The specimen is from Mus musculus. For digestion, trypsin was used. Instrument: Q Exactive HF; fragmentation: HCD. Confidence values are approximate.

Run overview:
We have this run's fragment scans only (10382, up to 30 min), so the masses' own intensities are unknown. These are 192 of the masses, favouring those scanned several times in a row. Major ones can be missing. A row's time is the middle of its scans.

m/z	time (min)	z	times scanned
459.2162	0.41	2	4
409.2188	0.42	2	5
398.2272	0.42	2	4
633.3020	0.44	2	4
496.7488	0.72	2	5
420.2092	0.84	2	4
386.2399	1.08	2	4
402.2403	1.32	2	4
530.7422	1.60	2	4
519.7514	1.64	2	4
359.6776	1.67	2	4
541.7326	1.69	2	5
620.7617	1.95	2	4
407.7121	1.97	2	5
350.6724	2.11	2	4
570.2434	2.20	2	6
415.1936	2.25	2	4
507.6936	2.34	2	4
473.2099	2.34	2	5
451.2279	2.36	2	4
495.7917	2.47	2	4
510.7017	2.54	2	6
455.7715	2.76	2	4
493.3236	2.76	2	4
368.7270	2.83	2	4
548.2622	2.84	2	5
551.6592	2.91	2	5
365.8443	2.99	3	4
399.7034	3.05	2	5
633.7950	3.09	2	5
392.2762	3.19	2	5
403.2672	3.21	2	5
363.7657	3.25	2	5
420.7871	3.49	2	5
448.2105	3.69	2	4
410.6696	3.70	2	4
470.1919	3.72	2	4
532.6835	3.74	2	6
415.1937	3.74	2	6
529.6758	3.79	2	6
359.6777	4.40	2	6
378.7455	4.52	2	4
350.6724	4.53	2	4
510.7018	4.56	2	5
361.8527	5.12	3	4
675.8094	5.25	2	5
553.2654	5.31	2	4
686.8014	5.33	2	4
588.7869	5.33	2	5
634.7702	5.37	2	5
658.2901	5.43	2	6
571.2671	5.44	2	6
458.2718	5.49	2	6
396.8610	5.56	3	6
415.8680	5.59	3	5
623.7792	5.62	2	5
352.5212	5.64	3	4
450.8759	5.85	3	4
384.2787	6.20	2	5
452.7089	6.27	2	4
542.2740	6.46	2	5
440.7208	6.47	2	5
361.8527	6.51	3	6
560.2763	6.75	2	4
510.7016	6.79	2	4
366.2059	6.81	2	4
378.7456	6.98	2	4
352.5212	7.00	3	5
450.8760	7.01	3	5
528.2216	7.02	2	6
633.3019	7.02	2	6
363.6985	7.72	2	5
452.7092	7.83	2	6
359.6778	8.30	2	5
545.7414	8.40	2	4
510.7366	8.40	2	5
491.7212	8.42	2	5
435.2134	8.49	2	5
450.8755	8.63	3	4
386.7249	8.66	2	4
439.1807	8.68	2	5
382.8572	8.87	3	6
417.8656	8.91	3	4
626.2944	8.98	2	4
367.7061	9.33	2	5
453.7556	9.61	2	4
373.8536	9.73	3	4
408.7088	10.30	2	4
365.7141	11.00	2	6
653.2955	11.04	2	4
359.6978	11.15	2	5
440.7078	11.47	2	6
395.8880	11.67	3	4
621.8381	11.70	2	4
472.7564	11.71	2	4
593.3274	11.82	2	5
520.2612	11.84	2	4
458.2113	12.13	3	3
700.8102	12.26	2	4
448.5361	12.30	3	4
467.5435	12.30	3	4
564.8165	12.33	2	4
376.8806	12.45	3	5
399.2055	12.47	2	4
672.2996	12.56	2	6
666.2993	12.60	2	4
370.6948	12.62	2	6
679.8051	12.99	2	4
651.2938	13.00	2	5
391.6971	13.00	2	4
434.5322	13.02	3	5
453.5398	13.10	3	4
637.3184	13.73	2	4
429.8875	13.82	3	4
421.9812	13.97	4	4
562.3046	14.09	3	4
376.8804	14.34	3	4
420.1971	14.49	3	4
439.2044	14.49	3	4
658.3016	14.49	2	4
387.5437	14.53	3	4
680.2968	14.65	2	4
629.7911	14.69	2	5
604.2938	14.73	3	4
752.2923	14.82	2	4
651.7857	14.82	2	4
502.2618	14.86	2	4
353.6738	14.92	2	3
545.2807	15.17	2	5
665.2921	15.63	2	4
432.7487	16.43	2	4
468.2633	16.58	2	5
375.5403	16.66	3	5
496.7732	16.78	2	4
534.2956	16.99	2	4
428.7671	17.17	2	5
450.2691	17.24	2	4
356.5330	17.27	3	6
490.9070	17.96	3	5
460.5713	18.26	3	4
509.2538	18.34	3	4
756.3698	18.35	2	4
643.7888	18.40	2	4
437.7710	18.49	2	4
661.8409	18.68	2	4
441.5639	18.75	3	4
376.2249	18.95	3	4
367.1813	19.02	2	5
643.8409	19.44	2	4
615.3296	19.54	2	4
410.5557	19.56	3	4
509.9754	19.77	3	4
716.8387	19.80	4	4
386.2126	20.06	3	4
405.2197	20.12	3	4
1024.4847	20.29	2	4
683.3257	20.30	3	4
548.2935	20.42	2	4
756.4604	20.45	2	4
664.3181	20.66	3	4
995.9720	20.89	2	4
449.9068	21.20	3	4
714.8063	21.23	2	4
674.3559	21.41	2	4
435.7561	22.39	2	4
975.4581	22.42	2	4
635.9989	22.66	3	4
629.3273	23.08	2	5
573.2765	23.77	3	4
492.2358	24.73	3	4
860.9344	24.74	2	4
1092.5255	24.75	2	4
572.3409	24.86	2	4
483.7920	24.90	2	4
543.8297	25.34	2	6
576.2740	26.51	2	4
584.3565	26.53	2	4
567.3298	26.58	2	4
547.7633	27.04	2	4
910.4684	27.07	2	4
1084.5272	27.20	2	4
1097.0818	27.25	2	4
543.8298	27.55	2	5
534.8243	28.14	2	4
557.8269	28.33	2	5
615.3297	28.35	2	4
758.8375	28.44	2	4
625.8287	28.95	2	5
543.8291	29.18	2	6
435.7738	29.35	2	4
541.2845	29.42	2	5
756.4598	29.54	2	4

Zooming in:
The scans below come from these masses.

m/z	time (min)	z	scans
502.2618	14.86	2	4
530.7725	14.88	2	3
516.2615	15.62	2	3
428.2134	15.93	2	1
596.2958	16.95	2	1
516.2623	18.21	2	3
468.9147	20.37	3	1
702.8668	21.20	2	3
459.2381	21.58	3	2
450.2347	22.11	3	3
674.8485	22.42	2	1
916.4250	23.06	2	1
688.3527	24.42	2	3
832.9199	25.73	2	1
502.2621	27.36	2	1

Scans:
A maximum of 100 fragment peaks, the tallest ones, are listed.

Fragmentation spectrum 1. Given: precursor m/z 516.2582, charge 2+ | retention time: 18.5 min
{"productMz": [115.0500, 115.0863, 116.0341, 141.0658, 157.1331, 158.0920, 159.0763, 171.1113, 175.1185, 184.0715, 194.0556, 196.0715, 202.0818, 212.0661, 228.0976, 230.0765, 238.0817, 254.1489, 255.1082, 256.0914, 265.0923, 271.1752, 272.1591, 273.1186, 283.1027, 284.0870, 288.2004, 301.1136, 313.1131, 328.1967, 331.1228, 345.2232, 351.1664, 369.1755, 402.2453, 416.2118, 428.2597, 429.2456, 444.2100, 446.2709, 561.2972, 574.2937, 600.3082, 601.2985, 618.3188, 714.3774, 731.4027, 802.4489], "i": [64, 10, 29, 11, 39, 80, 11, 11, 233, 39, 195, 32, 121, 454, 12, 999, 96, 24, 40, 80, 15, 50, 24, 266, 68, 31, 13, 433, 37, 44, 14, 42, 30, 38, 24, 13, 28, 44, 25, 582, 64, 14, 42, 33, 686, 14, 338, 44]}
Labelled peaks:
* 175.1185 = y1
* 288.2004 = y2
* 345.2232 = y3
* 446.2709 = y4
* 561.2972 = y5
* 618.3188 = y6
* 731.4027 = y7
* 116.0341 = b1
* 230.0765 = b2
* 301.1136 = b3
* 158.0920 = y1-17
* 271.1752 = y2-17
* 328.1967 = y3-17
* 428.2597 = y4-18
* 429.2456 = y4-17
* 600.3082 = y6-18
* 601.2985 = y6-17
* 714.3774 = y7-17
* 212.0661 = b2-18
* 283.1027 = b3-18
* 284.0870 = b3-17
* 202.0818 = a2
* 273.1186 = a3
* 141.0658 = int. TG-18
* 159.0763 = int. TG
* 171.1113 = int. LG
* 254.1489 = int. TGL-18
* 272.1591 = int. TGL
* 331.1228 = int. GDTG
ID: (fo)-SNALGDTGLR (90%)

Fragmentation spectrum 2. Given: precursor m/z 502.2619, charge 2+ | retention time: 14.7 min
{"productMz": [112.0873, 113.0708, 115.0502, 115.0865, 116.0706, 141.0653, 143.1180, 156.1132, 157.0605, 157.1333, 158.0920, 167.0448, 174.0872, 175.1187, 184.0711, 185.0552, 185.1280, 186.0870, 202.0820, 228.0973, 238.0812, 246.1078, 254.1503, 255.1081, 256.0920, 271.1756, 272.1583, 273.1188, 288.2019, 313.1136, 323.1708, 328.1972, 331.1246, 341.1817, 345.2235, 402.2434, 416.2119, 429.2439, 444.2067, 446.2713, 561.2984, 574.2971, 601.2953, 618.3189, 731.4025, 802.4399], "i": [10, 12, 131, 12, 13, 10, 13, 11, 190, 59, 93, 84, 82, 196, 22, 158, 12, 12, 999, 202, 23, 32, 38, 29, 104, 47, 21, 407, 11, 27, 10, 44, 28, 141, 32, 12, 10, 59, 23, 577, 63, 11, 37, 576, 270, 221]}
Compared with scan 1, this peptide measures about 27.99 Da lighter. Recurring here: scan 1's y1, y2, y3, y4, y5, y6 and y7. Moved by the same mass: scan 1's b2 to 202.0820, b3 to 273.1188.
Labelled peaks:
* 175.1187 = y1
* 288.2019 = y2
* 345.2235 = y3
* 446.2713 = y4
* 561.2984 = y5
* 618.3189 = y6
* 731.4025 = y7
* 802.4399 = y8
* 202.0820 = b2
* 273.1188 = b3
* 158.0920 = y1-17
* 271.1756 = y2-17
* 328.1972 = y3-17
* 429.2439 = y4-17
* 601.2953 = y6-17
* 184.0711 = b2-18
* 185.0552 = b2-17
* 255.1081 = b3-18
* 256.0920 = b3-17
* 174.0872 = a2
* 157.1333 = int. AL-28
* 185.1280 = int. AL
* 186.0870 = int. NA
* 254.1503 = int. TGL-18
* 272.1583 = int. TGL
* 331.1246 = int. GDTG
* 112.0873 = immonium R-17
ID: SNALGDTGLR (99%)

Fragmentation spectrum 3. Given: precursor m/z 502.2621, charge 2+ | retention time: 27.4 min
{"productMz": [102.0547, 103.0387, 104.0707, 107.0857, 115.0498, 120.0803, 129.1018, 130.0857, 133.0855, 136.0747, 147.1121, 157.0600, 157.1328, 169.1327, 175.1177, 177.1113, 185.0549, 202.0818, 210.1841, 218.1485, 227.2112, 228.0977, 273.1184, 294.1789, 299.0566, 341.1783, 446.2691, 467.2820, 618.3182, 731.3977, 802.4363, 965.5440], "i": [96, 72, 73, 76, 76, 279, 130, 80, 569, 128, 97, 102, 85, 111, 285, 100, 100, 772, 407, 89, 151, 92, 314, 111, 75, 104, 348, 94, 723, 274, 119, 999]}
Same precursor as scan 2, but 13 min later. Recurring here: that scan's b2, b3, y1, y4, y6, y7 and y8.
Labelled peaks:
* 175.1177 = y1
* 446.2691 = y4
* 618.3182 = y6
* 731.3977 = y7
* 802.4363 = y8
* 202.0818 = b2
* 273.1184 = b3
* 185.0549 = b2-17
ID: SNALGDTGLR (99%)

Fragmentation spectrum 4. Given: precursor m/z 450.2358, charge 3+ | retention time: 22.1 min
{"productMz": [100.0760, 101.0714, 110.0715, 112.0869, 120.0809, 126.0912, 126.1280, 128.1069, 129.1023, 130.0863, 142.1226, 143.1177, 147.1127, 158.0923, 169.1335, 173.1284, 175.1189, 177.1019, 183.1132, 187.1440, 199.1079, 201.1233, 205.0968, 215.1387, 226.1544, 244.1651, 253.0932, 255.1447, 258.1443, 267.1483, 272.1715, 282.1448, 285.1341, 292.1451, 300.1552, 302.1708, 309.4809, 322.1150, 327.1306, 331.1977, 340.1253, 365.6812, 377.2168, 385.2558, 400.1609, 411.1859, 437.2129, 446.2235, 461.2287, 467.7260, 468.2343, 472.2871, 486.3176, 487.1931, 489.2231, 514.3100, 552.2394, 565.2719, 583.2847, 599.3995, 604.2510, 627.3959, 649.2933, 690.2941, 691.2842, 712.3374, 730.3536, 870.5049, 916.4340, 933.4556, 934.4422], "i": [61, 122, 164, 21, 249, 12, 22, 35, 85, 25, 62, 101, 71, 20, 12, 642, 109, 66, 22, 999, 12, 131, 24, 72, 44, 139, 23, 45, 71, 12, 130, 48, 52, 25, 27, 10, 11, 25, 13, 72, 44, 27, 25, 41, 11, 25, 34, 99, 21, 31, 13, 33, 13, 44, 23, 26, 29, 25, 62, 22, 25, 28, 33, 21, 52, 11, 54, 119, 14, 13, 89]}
Labelled peaks:
* 147.1127 = y1
* 244.1651 = y2
* 331.1977 = y3
* 446.2235 = y4
* 583.2847 = y5
* 292.1451 = y5^2
* 730.3536 = y6
* 365.6812 = y6^2
* 934.4422 = y8
* 467.7260 = y8^2
* 215.1387 = b2
* 302.1708 = b3
* 129.1023 = y1-18
* 130.0863 = y1-17
* 226.1544 = y2-18
* 565.2719 = y5-18
* 712.3374 = y6-18
* 916.4340 = y8-18
* 187.1440 = a2
* 173.1284 = int. LS-28
* 177.1019 = int. GF-28
* 183.1132 = int. LS-18
* 201.1233 = int. LS
* 205.0968 = int. GF
* 253.0932 = int. HN(deam)
* 258.1443 = int. SLG
* 285.1341 = int. FH
* 322.1150 = int. HN(deam)S-18
* 340.1253 = int. HN(deam)S
* 400.1609 = int. FHN(deam)
* 487.1931 = int. FHN(deam)S
* 489.2231 = int. GFFH
* 110.0715 = immonium H
* 120.0809 = immonium F
ID: TLSLGFFHN(deam)SPK (99%)

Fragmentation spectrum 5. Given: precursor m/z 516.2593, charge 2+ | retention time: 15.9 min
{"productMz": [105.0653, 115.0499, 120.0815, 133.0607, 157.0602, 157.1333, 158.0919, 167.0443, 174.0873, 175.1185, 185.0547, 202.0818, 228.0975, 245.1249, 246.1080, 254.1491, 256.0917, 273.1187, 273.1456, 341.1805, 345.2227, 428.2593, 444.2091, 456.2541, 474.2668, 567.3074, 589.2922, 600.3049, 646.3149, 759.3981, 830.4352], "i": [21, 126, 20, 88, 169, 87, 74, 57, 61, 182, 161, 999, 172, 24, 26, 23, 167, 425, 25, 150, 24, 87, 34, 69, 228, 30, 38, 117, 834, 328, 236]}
Relative to scan 3, the neutral mass is about 27.99 Da heavier. Recurring here: scan 3's b2, b3 and y1. Shifted by that mass: that scan's y4 to 474.2668, y6 to 646.3149, y7 to 759.3981, y8 to 830.4352.
Labelled peaks:
* 175.1185 = y1
* 345.2227 = y3
* 474.2668 = y4
* 589.2922 = y5
* 646.3149 = y6
* 759.3981 = y7
* 830.4352 = y8
* 202.0818 = b2
* 273.1187 = b3
* 158.0919 = y1-17
* 456.2541 = y4-18
* 185.0547 = b2-17
* 256.0917 = b3-17
* 174.0873 = a2
* 245.1249 = a3
ID: SNALGDT(fo)GLR (90%)

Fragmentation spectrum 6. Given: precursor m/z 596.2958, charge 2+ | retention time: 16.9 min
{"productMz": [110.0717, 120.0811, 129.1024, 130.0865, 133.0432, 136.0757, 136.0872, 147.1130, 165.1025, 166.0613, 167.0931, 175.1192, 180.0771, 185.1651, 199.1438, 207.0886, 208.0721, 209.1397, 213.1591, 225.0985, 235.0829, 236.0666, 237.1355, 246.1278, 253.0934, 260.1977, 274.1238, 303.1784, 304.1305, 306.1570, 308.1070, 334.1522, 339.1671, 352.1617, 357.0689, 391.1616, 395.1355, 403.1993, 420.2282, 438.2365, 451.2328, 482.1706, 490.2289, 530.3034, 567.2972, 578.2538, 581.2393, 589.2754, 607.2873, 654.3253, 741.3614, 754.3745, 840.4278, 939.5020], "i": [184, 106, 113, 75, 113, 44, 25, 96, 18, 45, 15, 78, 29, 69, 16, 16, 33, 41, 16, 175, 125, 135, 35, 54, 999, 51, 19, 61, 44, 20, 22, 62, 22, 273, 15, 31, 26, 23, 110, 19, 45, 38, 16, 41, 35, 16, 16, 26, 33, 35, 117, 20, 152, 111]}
Labelled peaks:
* 147.1130 = y1
* 260.1977 = y2
* 420.2282 = y3
* 567.2972 = y4
* 654.3253 = y5
* 741.3614 = y6
* 840.4278 = y7
* 939.5020 = y8
* 253.0934 = b2
* 352.1617 = b3
* 451.2328 = b4
* 129.1024 = y1-18
* 130.0865 = y1-17
* 403.1993 = y3-17
* 235.0829 = b2-18
* 334.1522 = b3-18
* 607.2873 = b6-18
* 225.0985 = a2
* 199.1438 = int. VV
* 209.1397 = int. HV-28
* 237.1355 = int. HV
* 246.1278 = int. C(cam)I-28
* 274.1238 = int. C(cam)I
* 308.1070 = int. FC(cam)
* 482.1706 = int. SSFC(cam)
* 110.0717 = immonium H
* 120.0811 = immonium F
* 133.0432 = immonium C(cam)
ID: DHVVSSFC(cam)IK (99%)

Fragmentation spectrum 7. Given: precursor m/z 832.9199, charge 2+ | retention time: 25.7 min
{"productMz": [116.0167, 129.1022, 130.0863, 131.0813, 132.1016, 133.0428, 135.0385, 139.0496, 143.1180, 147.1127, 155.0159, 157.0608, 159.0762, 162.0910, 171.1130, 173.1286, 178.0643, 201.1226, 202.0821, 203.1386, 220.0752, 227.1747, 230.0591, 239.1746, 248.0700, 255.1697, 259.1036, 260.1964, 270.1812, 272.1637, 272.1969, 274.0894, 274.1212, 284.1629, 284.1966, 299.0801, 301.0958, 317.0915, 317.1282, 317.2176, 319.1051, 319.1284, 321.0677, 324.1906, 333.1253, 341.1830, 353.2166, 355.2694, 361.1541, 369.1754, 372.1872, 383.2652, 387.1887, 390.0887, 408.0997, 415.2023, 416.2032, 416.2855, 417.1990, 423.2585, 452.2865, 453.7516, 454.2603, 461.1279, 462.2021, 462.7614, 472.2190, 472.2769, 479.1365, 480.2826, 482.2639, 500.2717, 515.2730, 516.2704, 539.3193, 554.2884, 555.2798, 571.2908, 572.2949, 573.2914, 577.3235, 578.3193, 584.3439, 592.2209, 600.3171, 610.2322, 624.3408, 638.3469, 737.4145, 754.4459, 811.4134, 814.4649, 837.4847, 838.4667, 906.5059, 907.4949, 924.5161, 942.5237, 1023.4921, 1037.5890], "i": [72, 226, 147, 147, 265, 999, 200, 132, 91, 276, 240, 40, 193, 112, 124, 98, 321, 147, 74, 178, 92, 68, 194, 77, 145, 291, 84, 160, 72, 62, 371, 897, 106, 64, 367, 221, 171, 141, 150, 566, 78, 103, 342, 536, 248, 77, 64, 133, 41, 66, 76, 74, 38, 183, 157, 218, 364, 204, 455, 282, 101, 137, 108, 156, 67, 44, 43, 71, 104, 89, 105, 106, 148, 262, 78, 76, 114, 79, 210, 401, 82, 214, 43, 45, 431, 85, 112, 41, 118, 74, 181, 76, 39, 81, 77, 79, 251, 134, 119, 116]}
Labelled peaks:
* 132.1016 = y1
* 203.1386 = y2
* 610.2322 = y5
* 171.1130 = b2
* 284.1966 = b3
* 383.2652 = b4
* 584.3439 = b6
* 754.4459 = b8
* 942.5237 = b10
* 272.1637 = y3-18
* 592.2209 = y5-18
* 480.2826 = b5-17
* 624.3408 = b7-17
* 737.4145 = b8-17
* 837.4847 = b9-18
* 838.4667 = b9-17
* 924.5161 = b10-18
* 1037.5890 = b11-18
* 143.1180 = a2
* 355.2694 = a4
* 133.0428 = immonium C(cam)
ID: LGLVNSGLTSIC(cam)C(cam)SAL (90%)

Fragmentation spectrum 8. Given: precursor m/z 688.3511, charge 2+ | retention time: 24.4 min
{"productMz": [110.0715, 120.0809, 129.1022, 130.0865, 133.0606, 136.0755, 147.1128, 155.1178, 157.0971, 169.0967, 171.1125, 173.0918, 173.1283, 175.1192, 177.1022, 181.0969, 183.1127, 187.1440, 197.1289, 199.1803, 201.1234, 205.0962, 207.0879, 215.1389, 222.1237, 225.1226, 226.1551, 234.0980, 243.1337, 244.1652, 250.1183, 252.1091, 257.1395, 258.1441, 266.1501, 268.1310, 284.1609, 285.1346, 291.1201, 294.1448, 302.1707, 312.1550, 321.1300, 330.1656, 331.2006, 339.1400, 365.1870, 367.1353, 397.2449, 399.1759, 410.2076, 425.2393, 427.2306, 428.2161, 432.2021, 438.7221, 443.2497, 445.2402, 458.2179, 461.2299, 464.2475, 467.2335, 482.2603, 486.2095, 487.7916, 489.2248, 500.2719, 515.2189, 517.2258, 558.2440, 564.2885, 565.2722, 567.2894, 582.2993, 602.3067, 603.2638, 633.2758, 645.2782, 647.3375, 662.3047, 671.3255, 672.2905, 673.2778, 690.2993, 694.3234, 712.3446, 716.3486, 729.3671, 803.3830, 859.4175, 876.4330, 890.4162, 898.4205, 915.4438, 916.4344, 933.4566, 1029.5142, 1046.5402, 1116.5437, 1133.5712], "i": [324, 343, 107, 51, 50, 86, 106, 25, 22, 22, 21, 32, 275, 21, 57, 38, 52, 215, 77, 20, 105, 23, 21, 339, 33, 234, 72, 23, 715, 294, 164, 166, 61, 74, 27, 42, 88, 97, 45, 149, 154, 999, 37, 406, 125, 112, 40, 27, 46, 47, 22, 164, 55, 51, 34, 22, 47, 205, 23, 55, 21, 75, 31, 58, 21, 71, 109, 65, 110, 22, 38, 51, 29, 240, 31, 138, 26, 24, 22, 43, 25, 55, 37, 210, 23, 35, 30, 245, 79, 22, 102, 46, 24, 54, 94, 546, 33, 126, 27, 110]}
Compared with scan 4, this peptide measures about 27.00 Da heavier. Shared peaks include that scan's y1, y2 and y3.
Labelled peaks:
* 147.1128 = y1
* 244.1652 = y2
* 331.2006 = y3
* 445.2402 = y4
* 582.2993 = y5
* 729.3671 = y6
* 365.1870 = y6^2
* 876.4330 = y7
* 438.7221 = y7^2
* 933.4566 = y8
* 467.2335 = y8^2
* 1046.5402 = y9
* 1133.5712 = y10
* 567.2894 = y10^2
* 243.1337 = b2
* 330.1656 = b3
* 443.2497 = b4
* 500.2719 = b5
* 647.3375 = b6
* 129.1022 = y1-18
* 130.0865 = y1-17
* 226.1551 = y2-18
* 427.2306 = y4-18
* 428.2161 = y4-17
* 564.2885 = y5-18
* 565.2722 = y5-17
* 712.3446 = y6-17
* 915.4438 = y8-18
* 916.4344 = y8-17
* 1029.5142 = y9-17
* 1116.5437 = y10-17
* 225.1226 = b2-18
* 312.1550 = b3-18
* 425.2393 = b4-18
* 482.2603 = b5-18
* 215.1389 = a2
* 302.1707 = a3
* 171.1125 = int. LG
* 173.1283 = int. LS-28
* 177.1022 = int. GF-28
* 183.1127 = int. LS-18
* 201.1234 = int. LS
* 205.0962 = int. GF
* 252.1091 = int. HN
* 257.1395 = int. FH-28
* 258.1441 = int. SLG
* 285.1346 = int. FH
* 321.1300 = int. HNS-18
* 339.1400 = int. HNS
* 399.1759 = int. FHN
* 432.2021 = int. FFH
* 486.2095 = int. FHNS
* 489.2248 = int. GFFH
* 110.0715 = immonium H
* 120.0809 = immonium F
ID: (fo)-TLSLGFFHNSPK (90%)

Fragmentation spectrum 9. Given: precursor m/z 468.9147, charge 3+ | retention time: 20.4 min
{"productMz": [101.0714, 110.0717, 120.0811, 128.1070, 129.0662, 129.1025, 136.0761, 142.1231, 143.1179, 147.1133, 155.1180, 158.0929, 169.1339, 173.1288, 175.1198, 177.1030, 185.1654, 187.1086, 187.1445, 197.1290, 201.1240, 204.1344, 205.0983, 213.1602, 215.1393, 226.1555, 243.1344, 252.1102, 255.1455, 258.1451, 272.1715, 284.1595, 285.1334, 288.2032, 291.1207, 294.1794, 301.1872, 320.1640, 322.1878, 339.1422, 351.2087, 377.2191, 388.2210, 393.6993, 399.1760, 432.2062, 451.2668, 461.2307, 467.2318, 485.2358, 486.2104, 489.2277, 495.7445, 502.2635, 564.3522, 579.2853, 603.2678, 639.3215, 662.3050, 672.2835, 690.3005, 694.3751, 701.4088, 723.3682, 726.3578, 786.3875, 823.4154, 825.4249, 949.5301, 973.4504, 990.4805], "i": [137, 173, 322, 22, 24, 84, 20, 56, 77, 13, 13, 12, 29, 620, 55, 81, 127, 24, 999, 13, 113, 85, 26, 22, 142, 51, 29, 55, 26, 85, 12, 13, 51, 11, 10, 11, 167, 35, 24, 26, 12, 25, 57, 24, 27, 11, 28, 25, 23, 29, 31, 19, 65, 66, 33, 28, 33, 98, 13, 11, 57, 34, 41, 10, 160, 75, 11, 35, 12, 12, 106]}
Labelled peaks: nothing assigned
ID: unknown

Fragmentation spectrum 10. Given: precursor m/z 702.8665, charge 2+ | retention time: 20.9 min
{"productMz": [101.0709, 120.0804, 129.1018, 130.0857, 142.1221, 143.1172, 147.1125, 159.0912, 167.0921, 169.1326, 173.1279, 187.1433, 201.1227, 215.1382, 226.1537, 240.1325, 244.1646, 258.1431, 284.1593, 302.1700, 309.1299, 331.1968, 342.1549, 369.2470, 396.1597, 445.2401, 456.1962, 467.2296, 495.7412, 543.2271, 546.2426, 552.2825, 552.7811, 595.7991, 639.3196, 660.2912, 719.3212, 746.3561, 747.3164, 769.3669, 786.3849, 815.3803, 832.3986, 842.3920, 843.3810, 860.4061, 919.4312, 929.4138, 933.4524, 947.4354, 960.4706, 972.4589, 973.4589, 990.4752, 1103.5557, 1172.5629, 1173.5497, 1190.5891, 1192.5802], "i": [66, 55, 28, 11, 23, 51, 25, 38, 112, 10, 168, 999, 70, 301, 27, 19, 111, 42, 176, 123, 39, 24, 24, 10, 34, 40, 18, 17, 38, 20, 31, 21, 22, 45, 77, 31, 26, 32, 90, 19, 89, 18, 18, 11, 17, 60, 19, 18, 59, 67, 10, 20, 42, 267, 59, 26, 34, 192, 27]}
Compared with scan 8, this peptide measures about 29.03 Da heavier. Shared peaks include that scan's y1, y2, y3 and y4.
Labelled peaks:
* 147.1125 = y1
* 244.1646 = y2
* 331.1968 = y3
* 445.2401 = y4
* 639.3196 = y5
* 786.3849 = y6
* 933.4524 = y7
* 467.2296 = y7^2
* 990.4752 = y8
* 495.7412 = y8^2
* 1103.5557 = y9
* 552.2825 = y9^2
* 1190.5891 = y10
* 595.7991 = y10^2
* 215.1382 = b2
* 302.1700 = b3
* 129.1018 = y1-18
* 130.0857 = y1-17
* 226.1537 = y2-18
* 769.3669 = y6-17
* 972.4589 = y8-18
* 284.1593 = b3-18
* 187.1433 = a2
* 173.1279 = int. LS-28
* 201.1227 = int. LS
* 240.1325 = int. SLG-18
* 258.1431 = int. SLG
* 309.1299 = int. H(cam)N
* 342.1549 = int. FH(cam)
* 396.1597 = int. H(cam)NS
* 456.1962 = int. FH(cam)N
* 543.2271 = int. FH(cam)NS
* 546.2426 = int. GFFH(cam)
* 120.0804 = immonium F
* 552.7811 = y9^2 iso1
ID: TLSLGFFH(cam)NSPK (90%)

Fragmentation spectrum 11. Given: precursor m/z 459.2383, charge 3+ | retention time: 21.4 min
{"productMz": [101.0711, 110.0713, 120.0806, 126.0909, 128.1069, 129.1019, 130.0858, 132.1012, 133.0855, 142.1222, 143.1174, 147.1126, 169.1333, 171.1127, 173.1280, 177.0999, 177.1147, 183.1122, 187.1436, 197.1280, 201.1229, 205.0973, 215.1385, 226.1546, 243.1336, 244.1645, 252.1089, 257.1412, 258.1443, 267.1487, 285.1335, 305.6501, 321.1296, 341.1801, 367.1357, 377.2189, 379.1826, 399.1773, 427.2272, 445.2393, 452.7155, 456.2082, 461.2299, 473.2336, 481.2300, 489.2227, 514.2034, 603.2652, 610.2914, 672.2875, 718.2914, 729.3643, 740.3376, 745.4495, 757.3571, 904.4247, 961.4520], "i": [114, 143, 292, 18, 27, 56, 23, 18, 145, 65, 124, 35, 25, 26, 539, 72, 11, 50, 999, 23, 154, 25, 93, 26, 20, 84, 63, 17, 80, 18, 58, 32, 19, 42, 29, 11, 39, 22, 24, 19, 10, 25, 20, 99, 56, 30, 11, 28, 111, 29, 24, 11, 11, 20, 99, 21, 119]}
Compared with scan 10, the neutral mass is about 29.03 Da lighter. Recurring here: that scan's b2, y1 and y2. Moved by the same mass, divided by the ion's charge: that scan's y5 to 610.2914, y6 to 757.3571, y7 to 904.4247, y7^2 to 452.7155, y8 to 961.4520.
Labelled peaks:
* 147.1126 = y1
* 244.1645 = y2
* 473.2336 = y4
* 610.2914 = y5
* 305.6501 = y5^2
* 757.3571 = y6
* 379.1826 = y6^2
* 904.4247 = y7
* 452.7155 = y7^2
* 961.4520 = y8
* 481.2300 = y8^2
* 215.1385 = b2
* 129.1019 = y1-18
* 130.0858 = y1-17
* 226.1546 = y2-18
* 341.1801 = y3-18
* 456.2082 = y4-17
* 740.3376 = y6-17
* 197.1280 = b2-18
* 187.1436 = a2
* 143.1174 = int. LG-28
* 171.1127 = int. LG
* 173.1280 = int. LS-28
* 177.0999 = int. GF-28
* 183.1122 = int. LS-18
* 201.1229 = int. LS
* 205.0973 = int. GF
* 252.1089 = int. HN
* 258.1443 = int. SLG
* 285.1335 = int. FH
* 367.1357 = int. HNS(fo)
* 399.1773 = int. FHN
* 489.2227 = int. GFFH
* 514.2034 = int. FHNS(fo)
* 110.0713 = immonium H
* 120.0806 = immonium F
ID: TLSLGFFHNS(fo)PK (90%)

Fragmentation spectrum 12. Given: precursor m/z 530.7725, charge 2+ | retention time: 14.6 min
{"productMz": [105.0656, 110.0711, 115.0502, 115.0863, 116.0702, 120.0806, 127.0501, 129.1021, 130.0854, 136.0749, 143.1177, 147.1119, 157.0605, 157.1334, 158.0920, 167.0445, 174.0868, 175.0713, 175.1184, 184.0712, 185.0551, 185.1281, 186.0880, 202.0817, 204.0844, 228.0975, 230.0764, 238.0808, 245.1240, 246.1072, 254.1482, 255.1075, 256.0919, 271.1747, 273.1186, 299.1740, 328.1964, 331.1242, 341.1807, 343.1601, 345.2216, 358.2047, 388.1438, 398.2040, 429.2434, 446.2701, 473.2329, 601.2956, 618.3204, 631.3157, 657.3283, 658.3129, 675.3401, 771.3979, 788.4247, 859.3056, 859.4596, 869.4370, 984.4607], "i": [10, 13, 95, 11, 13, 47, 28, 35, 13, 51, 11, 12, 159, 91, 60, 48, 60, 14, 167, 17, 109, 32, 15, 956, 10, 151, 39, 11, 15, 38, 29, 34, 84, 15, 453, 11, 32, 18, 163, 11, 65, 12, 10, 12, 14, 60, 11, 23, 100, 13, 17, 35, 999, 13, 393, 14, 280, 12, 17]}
Against scan 3, this peptide measures about 57.02 Da heavier. The peaks in common include that scan's b2, b3, y1 and y4. Shifted by that mass: that scan's y6 to 675.3401, y7 to 788.4247, y8 to 859.4596.
Labelled peaks:
* 175.1184 = y1
* 345.2216 = y3
* 446.2701 = y4
* 618.3204 = y5
* 675.3401 = y6
* 788.4247 = y7
* 859.4596 = y8
* 202.0817 = b2
* 273.1186 = b3
* 158.0920 = y1-17
* 271.1747 = y2-17
* 328.1964 = y3-17
* 429.2434 = y4-17
* 601.2956 = y5-17
* 657.3283 = y6-18
* 658.3129 = y6-17
* 771.3979 = y7-17
* 184.0712 = b2-18
* 185.0551 = b2-17
* 255.1075 = b3-18
* 256.0919 = b3-17
* 174.0868 = a2
* 245.1240 = a3
* 157.1334 = int. AL-28
* 185.1281 = int. AL
* 186.0880 = int. NA
* 230.0764 = int. GD(cam)
* 331.1242 = int. GD(cam)T
* 343.1601 = int. LGD(cam)
* 388.1438 = int. GD(cam)TG
ID: SNALGD(cam)TGLR (90%)

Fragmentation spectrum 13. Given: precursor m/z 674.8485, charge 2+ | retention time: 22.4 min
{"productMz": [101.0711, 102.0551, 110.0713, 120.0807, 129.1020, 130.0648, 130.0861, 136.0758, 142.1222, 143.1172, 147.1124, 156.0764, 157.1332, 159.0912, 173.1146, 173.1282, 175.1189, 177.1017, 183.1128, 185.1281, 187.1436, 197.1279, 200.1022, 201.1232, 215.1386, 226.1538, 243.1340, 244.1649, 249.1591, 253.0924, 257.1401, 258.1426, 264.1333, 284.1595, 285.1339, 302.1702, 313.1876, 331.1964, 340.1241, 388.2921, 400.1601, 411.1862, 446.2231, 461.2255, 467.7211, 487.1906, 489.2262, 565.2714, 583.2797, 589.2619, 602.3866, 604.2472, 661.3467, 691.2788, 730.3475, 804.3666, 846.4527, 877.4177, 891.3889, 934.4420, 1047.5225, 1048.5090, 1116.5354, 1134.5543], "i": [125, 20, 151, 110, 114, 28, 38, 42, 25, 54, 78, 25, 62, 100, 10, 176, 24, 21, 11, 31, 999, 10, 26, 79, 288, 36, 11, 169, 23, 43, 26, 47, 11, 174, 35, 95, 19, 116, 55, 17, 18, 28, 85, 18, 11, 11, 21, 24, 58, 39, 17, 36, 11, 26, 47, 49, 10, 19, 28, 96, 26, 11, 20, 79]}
The same neutral mass as scan 4, in a different charge state and at about the same time. The peaks in common include that scan's y1, y2, y3, y4, y5, y6, y8 and y8^2.
Labelled peaks:
* 147.1124 = y1
* 244.1649 = y2
* 331.1964 = y3
* 446.2231 = y4
* 583.2797 = y5
* 730.3475 = y6
* 877.4177 = y7
* 934.4420 = y8
* 467.7211 = y8^2
* 1047.5225 = y9
* 1134.5543 = y10
* 215.1386 = b2
* 302.1702 = b3
* 129.1020 = y1-18
* 130.0861 = y1-17
* 226.1538 = y2-18
* 313.1876 = y3-18
* 565.2714 = y5-18
* 1116.5354 = y10-18
* 197.1279 = b2-18
* 284.1595 = b3-18
* 187.1436 = a2
* 173.1282 = int. LS-28
* 183.1128 = int. LS-18
* 201.1232 = int. LS
* 253.0924 = int. HN(deam)
* 257.1401 = int. FH-28
* 258.1426 = int. SLG
* 285.1339 = int. FH
* 340.1241 = int. HN(deam)S
* 400.1601 = int. FHN(deam)
* 487.1906 = int. FHN(deam)S
* 489.2262 = int. GFFH
* 110.0713 = immonium H
* 120.0807 = immonium F
ID: TLSLGFFHN(deam)SPK (99%)

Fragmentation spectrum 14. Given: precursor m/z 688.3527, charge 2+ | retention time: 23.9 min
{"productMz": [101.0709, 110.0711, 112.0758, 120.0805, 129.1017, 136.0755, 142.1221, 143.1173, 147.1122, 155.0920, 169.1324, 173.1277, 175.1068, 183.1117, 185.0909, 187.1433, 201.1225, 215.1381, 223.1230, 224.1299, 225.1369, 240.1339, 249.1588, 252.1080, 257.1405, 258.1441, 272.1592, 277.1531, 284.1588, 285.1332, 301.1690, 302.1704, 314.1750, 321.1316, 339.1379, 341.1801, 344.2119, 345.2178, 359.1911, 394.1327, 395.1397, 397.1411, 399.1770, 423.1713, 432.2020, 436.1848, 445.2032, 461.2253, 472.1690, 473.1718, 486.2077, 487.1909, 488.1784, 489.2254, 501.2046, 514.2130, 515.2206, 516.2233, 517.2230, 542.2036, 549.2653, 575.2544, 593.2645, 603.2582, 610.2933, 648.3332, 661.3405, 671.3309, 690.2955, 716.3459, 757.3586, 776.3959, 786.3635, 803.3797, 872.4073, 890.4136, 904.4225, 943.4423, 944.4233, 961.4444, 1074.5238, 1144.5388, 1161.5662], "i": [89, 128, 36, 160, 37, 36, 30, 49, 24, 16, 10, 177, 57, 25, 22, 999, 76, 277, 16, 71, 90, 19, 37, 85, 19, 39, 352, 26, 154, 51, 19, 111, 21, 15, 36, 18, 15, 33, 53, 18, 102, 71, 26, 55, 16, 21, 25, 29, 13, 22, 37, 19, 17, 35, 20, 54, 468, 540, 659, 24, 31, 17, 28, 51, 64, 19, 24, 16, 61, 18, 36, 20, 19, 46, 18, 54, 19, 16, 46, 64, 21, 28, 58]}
Same neutral mass as scan 11, at another charge, but 2 min later. A modification may sit on another residue here, which would move the fragments between the two sites. Shared peaks include that scan's b2, y5, y6, y7 and y8.
Labelled peaks:
* 175.1068 = y1
* 272.1592 = y2
* 359.1911 = y3
* 610.2933 = y5
* 757.3586 = y6
* 904.4225 = y7
* 961.4444 = y8
* 1074.5238 = y9
* 1161.5662 = y10
* 215.1381 = b2
* 302.1704 = b3
* 341.1801 = y3-18
* 593.2645 = y5-17
* 943.4423 = y8-18
* 944.4233 = y8-17
* 1144.5388 = y10-17
* 284.1588 = b3-18
* 187.1433 = a2
* 173.1277 = int. LS-28
* 183.1117 = int. LS-18
* 185.0909 = int. SP
* 201.1225 = int. LS
* 240.1339 = int. SLG-18
* 252.1080 = int. HN
* 257.1405 = int. FH-28
* 258.1441 = int. SLG
* 285.1332 = int. FH
* 321.1316 = int. HNS-18
* 339.1379 = int. HNS
* 399.1770 = int. FHN
* 432.2020 = int. FFH
* 486.2077 = int. FHNS
* 489.2254 = int. GFFH
* 110.0711 = immonium H
* 120.0805 = immonium F
ID: TLSLGFFHNSPK(fo) (70%)

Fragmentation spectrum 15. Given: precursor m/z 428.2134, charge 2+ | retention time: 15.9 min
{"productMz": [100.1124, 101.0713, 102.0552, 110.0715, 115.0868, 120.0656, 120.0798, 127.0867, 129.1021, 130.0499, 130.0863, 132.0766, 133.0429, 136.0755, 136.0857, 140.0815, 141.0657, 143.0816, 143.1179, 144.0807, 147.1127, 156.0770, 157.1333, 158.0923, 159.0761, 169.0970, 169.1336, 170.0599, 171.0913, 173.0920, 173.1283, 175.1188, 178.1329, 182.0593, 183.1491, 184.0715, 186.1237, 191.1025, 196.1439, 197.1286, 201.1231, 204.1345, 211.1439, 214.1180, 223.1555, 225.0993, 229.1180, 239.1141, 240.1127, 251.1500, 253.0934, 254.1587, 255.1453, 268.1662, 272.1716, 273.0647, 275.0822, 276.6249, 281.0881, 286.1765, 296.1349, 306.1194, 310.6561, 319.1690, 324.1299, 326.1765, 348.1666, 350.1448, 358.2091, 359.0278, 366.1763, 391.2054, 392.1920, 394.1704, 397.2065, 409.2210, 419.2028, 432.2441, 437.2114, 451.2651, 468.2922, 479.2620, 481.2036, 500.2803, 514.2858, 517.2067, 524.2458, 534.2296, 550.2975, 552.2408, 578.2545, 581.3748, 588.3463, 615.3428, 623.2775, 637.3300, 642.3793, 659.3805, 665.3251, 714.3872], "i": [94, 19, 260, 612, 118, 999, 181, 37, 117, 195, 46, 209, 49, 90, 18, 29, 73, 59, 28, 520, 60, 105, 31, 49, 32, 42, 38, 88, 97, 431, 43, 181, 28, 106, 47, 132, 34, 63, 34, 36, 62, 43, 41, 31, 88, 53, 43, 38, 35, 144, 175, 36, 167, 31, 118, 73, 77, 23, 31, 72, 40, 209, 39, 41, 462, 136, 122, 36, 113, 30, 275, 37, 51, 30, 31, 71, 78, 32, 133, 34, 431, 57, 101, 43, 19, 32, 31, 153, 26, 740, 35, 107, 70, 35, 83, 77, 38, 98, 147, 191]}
Labelled peaks:
* 120.0656 = y1
* 191.1025 = y2
* 324.1299 = b3
* 437.2114 = b4
* 552.2408 = b5
* 276.6249 = b5^2
* 665.3251 = b6
* 102.0552 = y1-18
* 173.0920 = y2-18
* 286.1765 = y3-18
* 514.2858 = y5-18
* 326.1765 = y6-18^2
* 306.1194 = b3-18
* 534.2296 = b5-18
* 159.0761 = a2
* 296.1349 = a3
* 409.2210 = a4
* 524.2458 = a5
* 637.3300 = a6
* 201.1231 = int. LD-28
* 223.1555 = int. HL-28
* 225.0993 = int. DH-28
* 229.1180 = int. LD
* 251.1500 = int. HL
* 253.0934 = int. DH
* 366.1763 = int. DHL
* 479.2620 = int. HLDL
* 481.2036 = int. DHLD
* 110.0715 = immonium H
ID: ADHLDLAT (95%)

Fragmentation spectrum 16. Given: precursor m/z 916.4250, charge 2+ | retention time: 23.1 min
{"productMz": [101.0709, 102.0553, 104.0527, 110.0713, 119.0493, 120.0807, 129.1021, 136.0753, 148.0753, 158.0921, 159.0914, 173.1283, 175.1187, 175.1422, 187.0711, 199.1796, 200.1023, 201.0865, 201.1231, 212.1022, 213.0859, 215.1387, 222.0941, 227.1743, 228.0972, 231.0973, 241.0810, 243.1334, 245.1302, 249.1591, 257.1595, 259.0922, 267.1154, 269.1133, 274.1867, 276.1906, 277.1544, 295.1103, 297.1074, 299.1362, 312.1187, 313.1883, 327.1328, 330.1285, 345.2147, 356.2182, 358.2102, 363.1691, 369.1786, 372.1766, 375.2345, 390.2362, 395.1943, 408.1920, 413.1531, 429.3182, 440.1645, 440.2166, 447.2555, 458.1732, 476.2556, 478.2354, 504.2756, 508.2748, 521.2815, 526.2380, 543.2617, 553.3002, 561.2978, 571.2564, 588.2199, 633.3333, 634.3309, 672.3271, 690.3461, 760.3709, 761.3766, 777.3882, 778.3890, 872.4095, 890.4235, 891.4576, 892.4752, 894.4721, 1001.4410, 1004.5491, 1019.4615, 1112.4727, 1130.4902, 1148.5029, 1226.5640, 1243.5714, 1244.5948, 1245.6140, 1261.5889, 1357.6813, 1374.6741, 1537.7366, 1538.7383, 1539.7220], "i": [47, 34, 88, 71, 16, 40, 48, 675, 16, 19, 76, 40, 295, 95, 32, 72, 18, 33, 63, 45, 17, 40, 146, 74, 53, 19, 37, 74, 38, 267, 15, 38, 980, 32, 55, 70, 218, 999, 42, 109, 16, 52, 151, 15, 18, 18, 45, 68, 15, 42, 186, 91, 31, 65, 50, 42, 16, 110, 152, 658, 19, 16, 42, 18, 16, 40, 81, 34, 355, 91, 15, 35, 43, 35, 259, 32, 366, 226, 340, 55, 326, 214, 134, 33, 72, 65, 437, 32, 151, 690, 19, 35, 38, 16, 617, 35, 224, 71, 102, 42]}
Labelled peaks:
* 175.1187 = y1
* 274.1867 = y2
* 375.2345 = y3
* 504.2756 = y4
* 561.2978 = y5
* 690.3461 = y6
* 761.3766 = y7
* 890.4235 = y8
* 1019.4615 = y9
* 1148.5029 = y10
* 1261.5889 = y11
* 1374.6741 = y12
* 1537.7366 = y13
* 295.1103 = b2
* 458.1732 = b3
* 571.2564 = b4
* 158.0921 = y1-17
* 257.1595 = y2-17
* 358.2102 = y3-17
* 672.3271 = y6-18
* 872.4095 = y8-18
* 1130.4902 = y10-18
* 1243.5714 = y11-18
* 760.3709 = y13-18^2
* 440.1645 = b3-18
* 267.1154 = a2
* 543.2617 = a4
* 173.1283 = int. TV-28
* 187.0711 = int. EG
* 199.1796 = int. LL-28
* 201.0865 = int. EA
* 201.1231 = int. TV
* 213.0859 = int. ET-18
* 215.1387 = int. LE-28
* 227.1743 = int. LL
* 231.0973 = int. ET
* 241.0810 = int. EE-18
* 243.1334 = int. LE
* 249.1591 = int. YL-28
* 259.0922 = int. EE
* 277.1544 = int. YL
* 299.1362 = int. YY-28
* 312.1187 = int. EEA-18
* 327.1328 = int. YY
* 330.1285 = int. EEA
* 356.2182 = int. LLE
* 372.1766 = int. LEE
* 390.2362 = int. YLL
* 440.2166 = int. YYL
* 553.3002 = int. YYLL
* 102.0553 = immonium E
* 104.0527 = immonium M
* 136.0753 = immonium Y
* 1538.7383 = y13 iso1
ID: MYYLLEEEAEGETVR (99%)

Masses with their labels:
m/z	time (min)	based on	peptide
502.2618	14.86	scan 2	SNALGDTGLR
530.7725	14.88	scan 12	SNALGD(cam)TGLR
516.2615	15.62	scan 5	SNALGDT(fo)GLR
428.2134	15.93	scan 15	ADHLDLAT
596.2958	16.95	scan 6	DHVVSSFC(cam)IK
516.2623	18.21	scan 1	(fo)-SNALGDTGLR
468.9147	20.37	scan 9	unassigned
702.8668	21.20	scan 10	TLSLGFFH(cam)NSPK
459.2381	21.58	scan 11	TLSLGFFHNS(fo)PK
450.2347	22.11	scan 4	TLSLGFFHN(deam)SPK
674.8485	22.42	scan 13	TLSLGFFHN(deam)SPK
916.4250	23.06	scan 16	MYYLLEEEAEGETVR
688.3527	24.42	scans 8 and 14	(fo)-TLSLGFFHNSPK
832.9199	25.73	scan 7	LGLVNSGLTSIC(cam)C(cam)SAL
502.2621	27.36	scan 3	SNALGDTGLR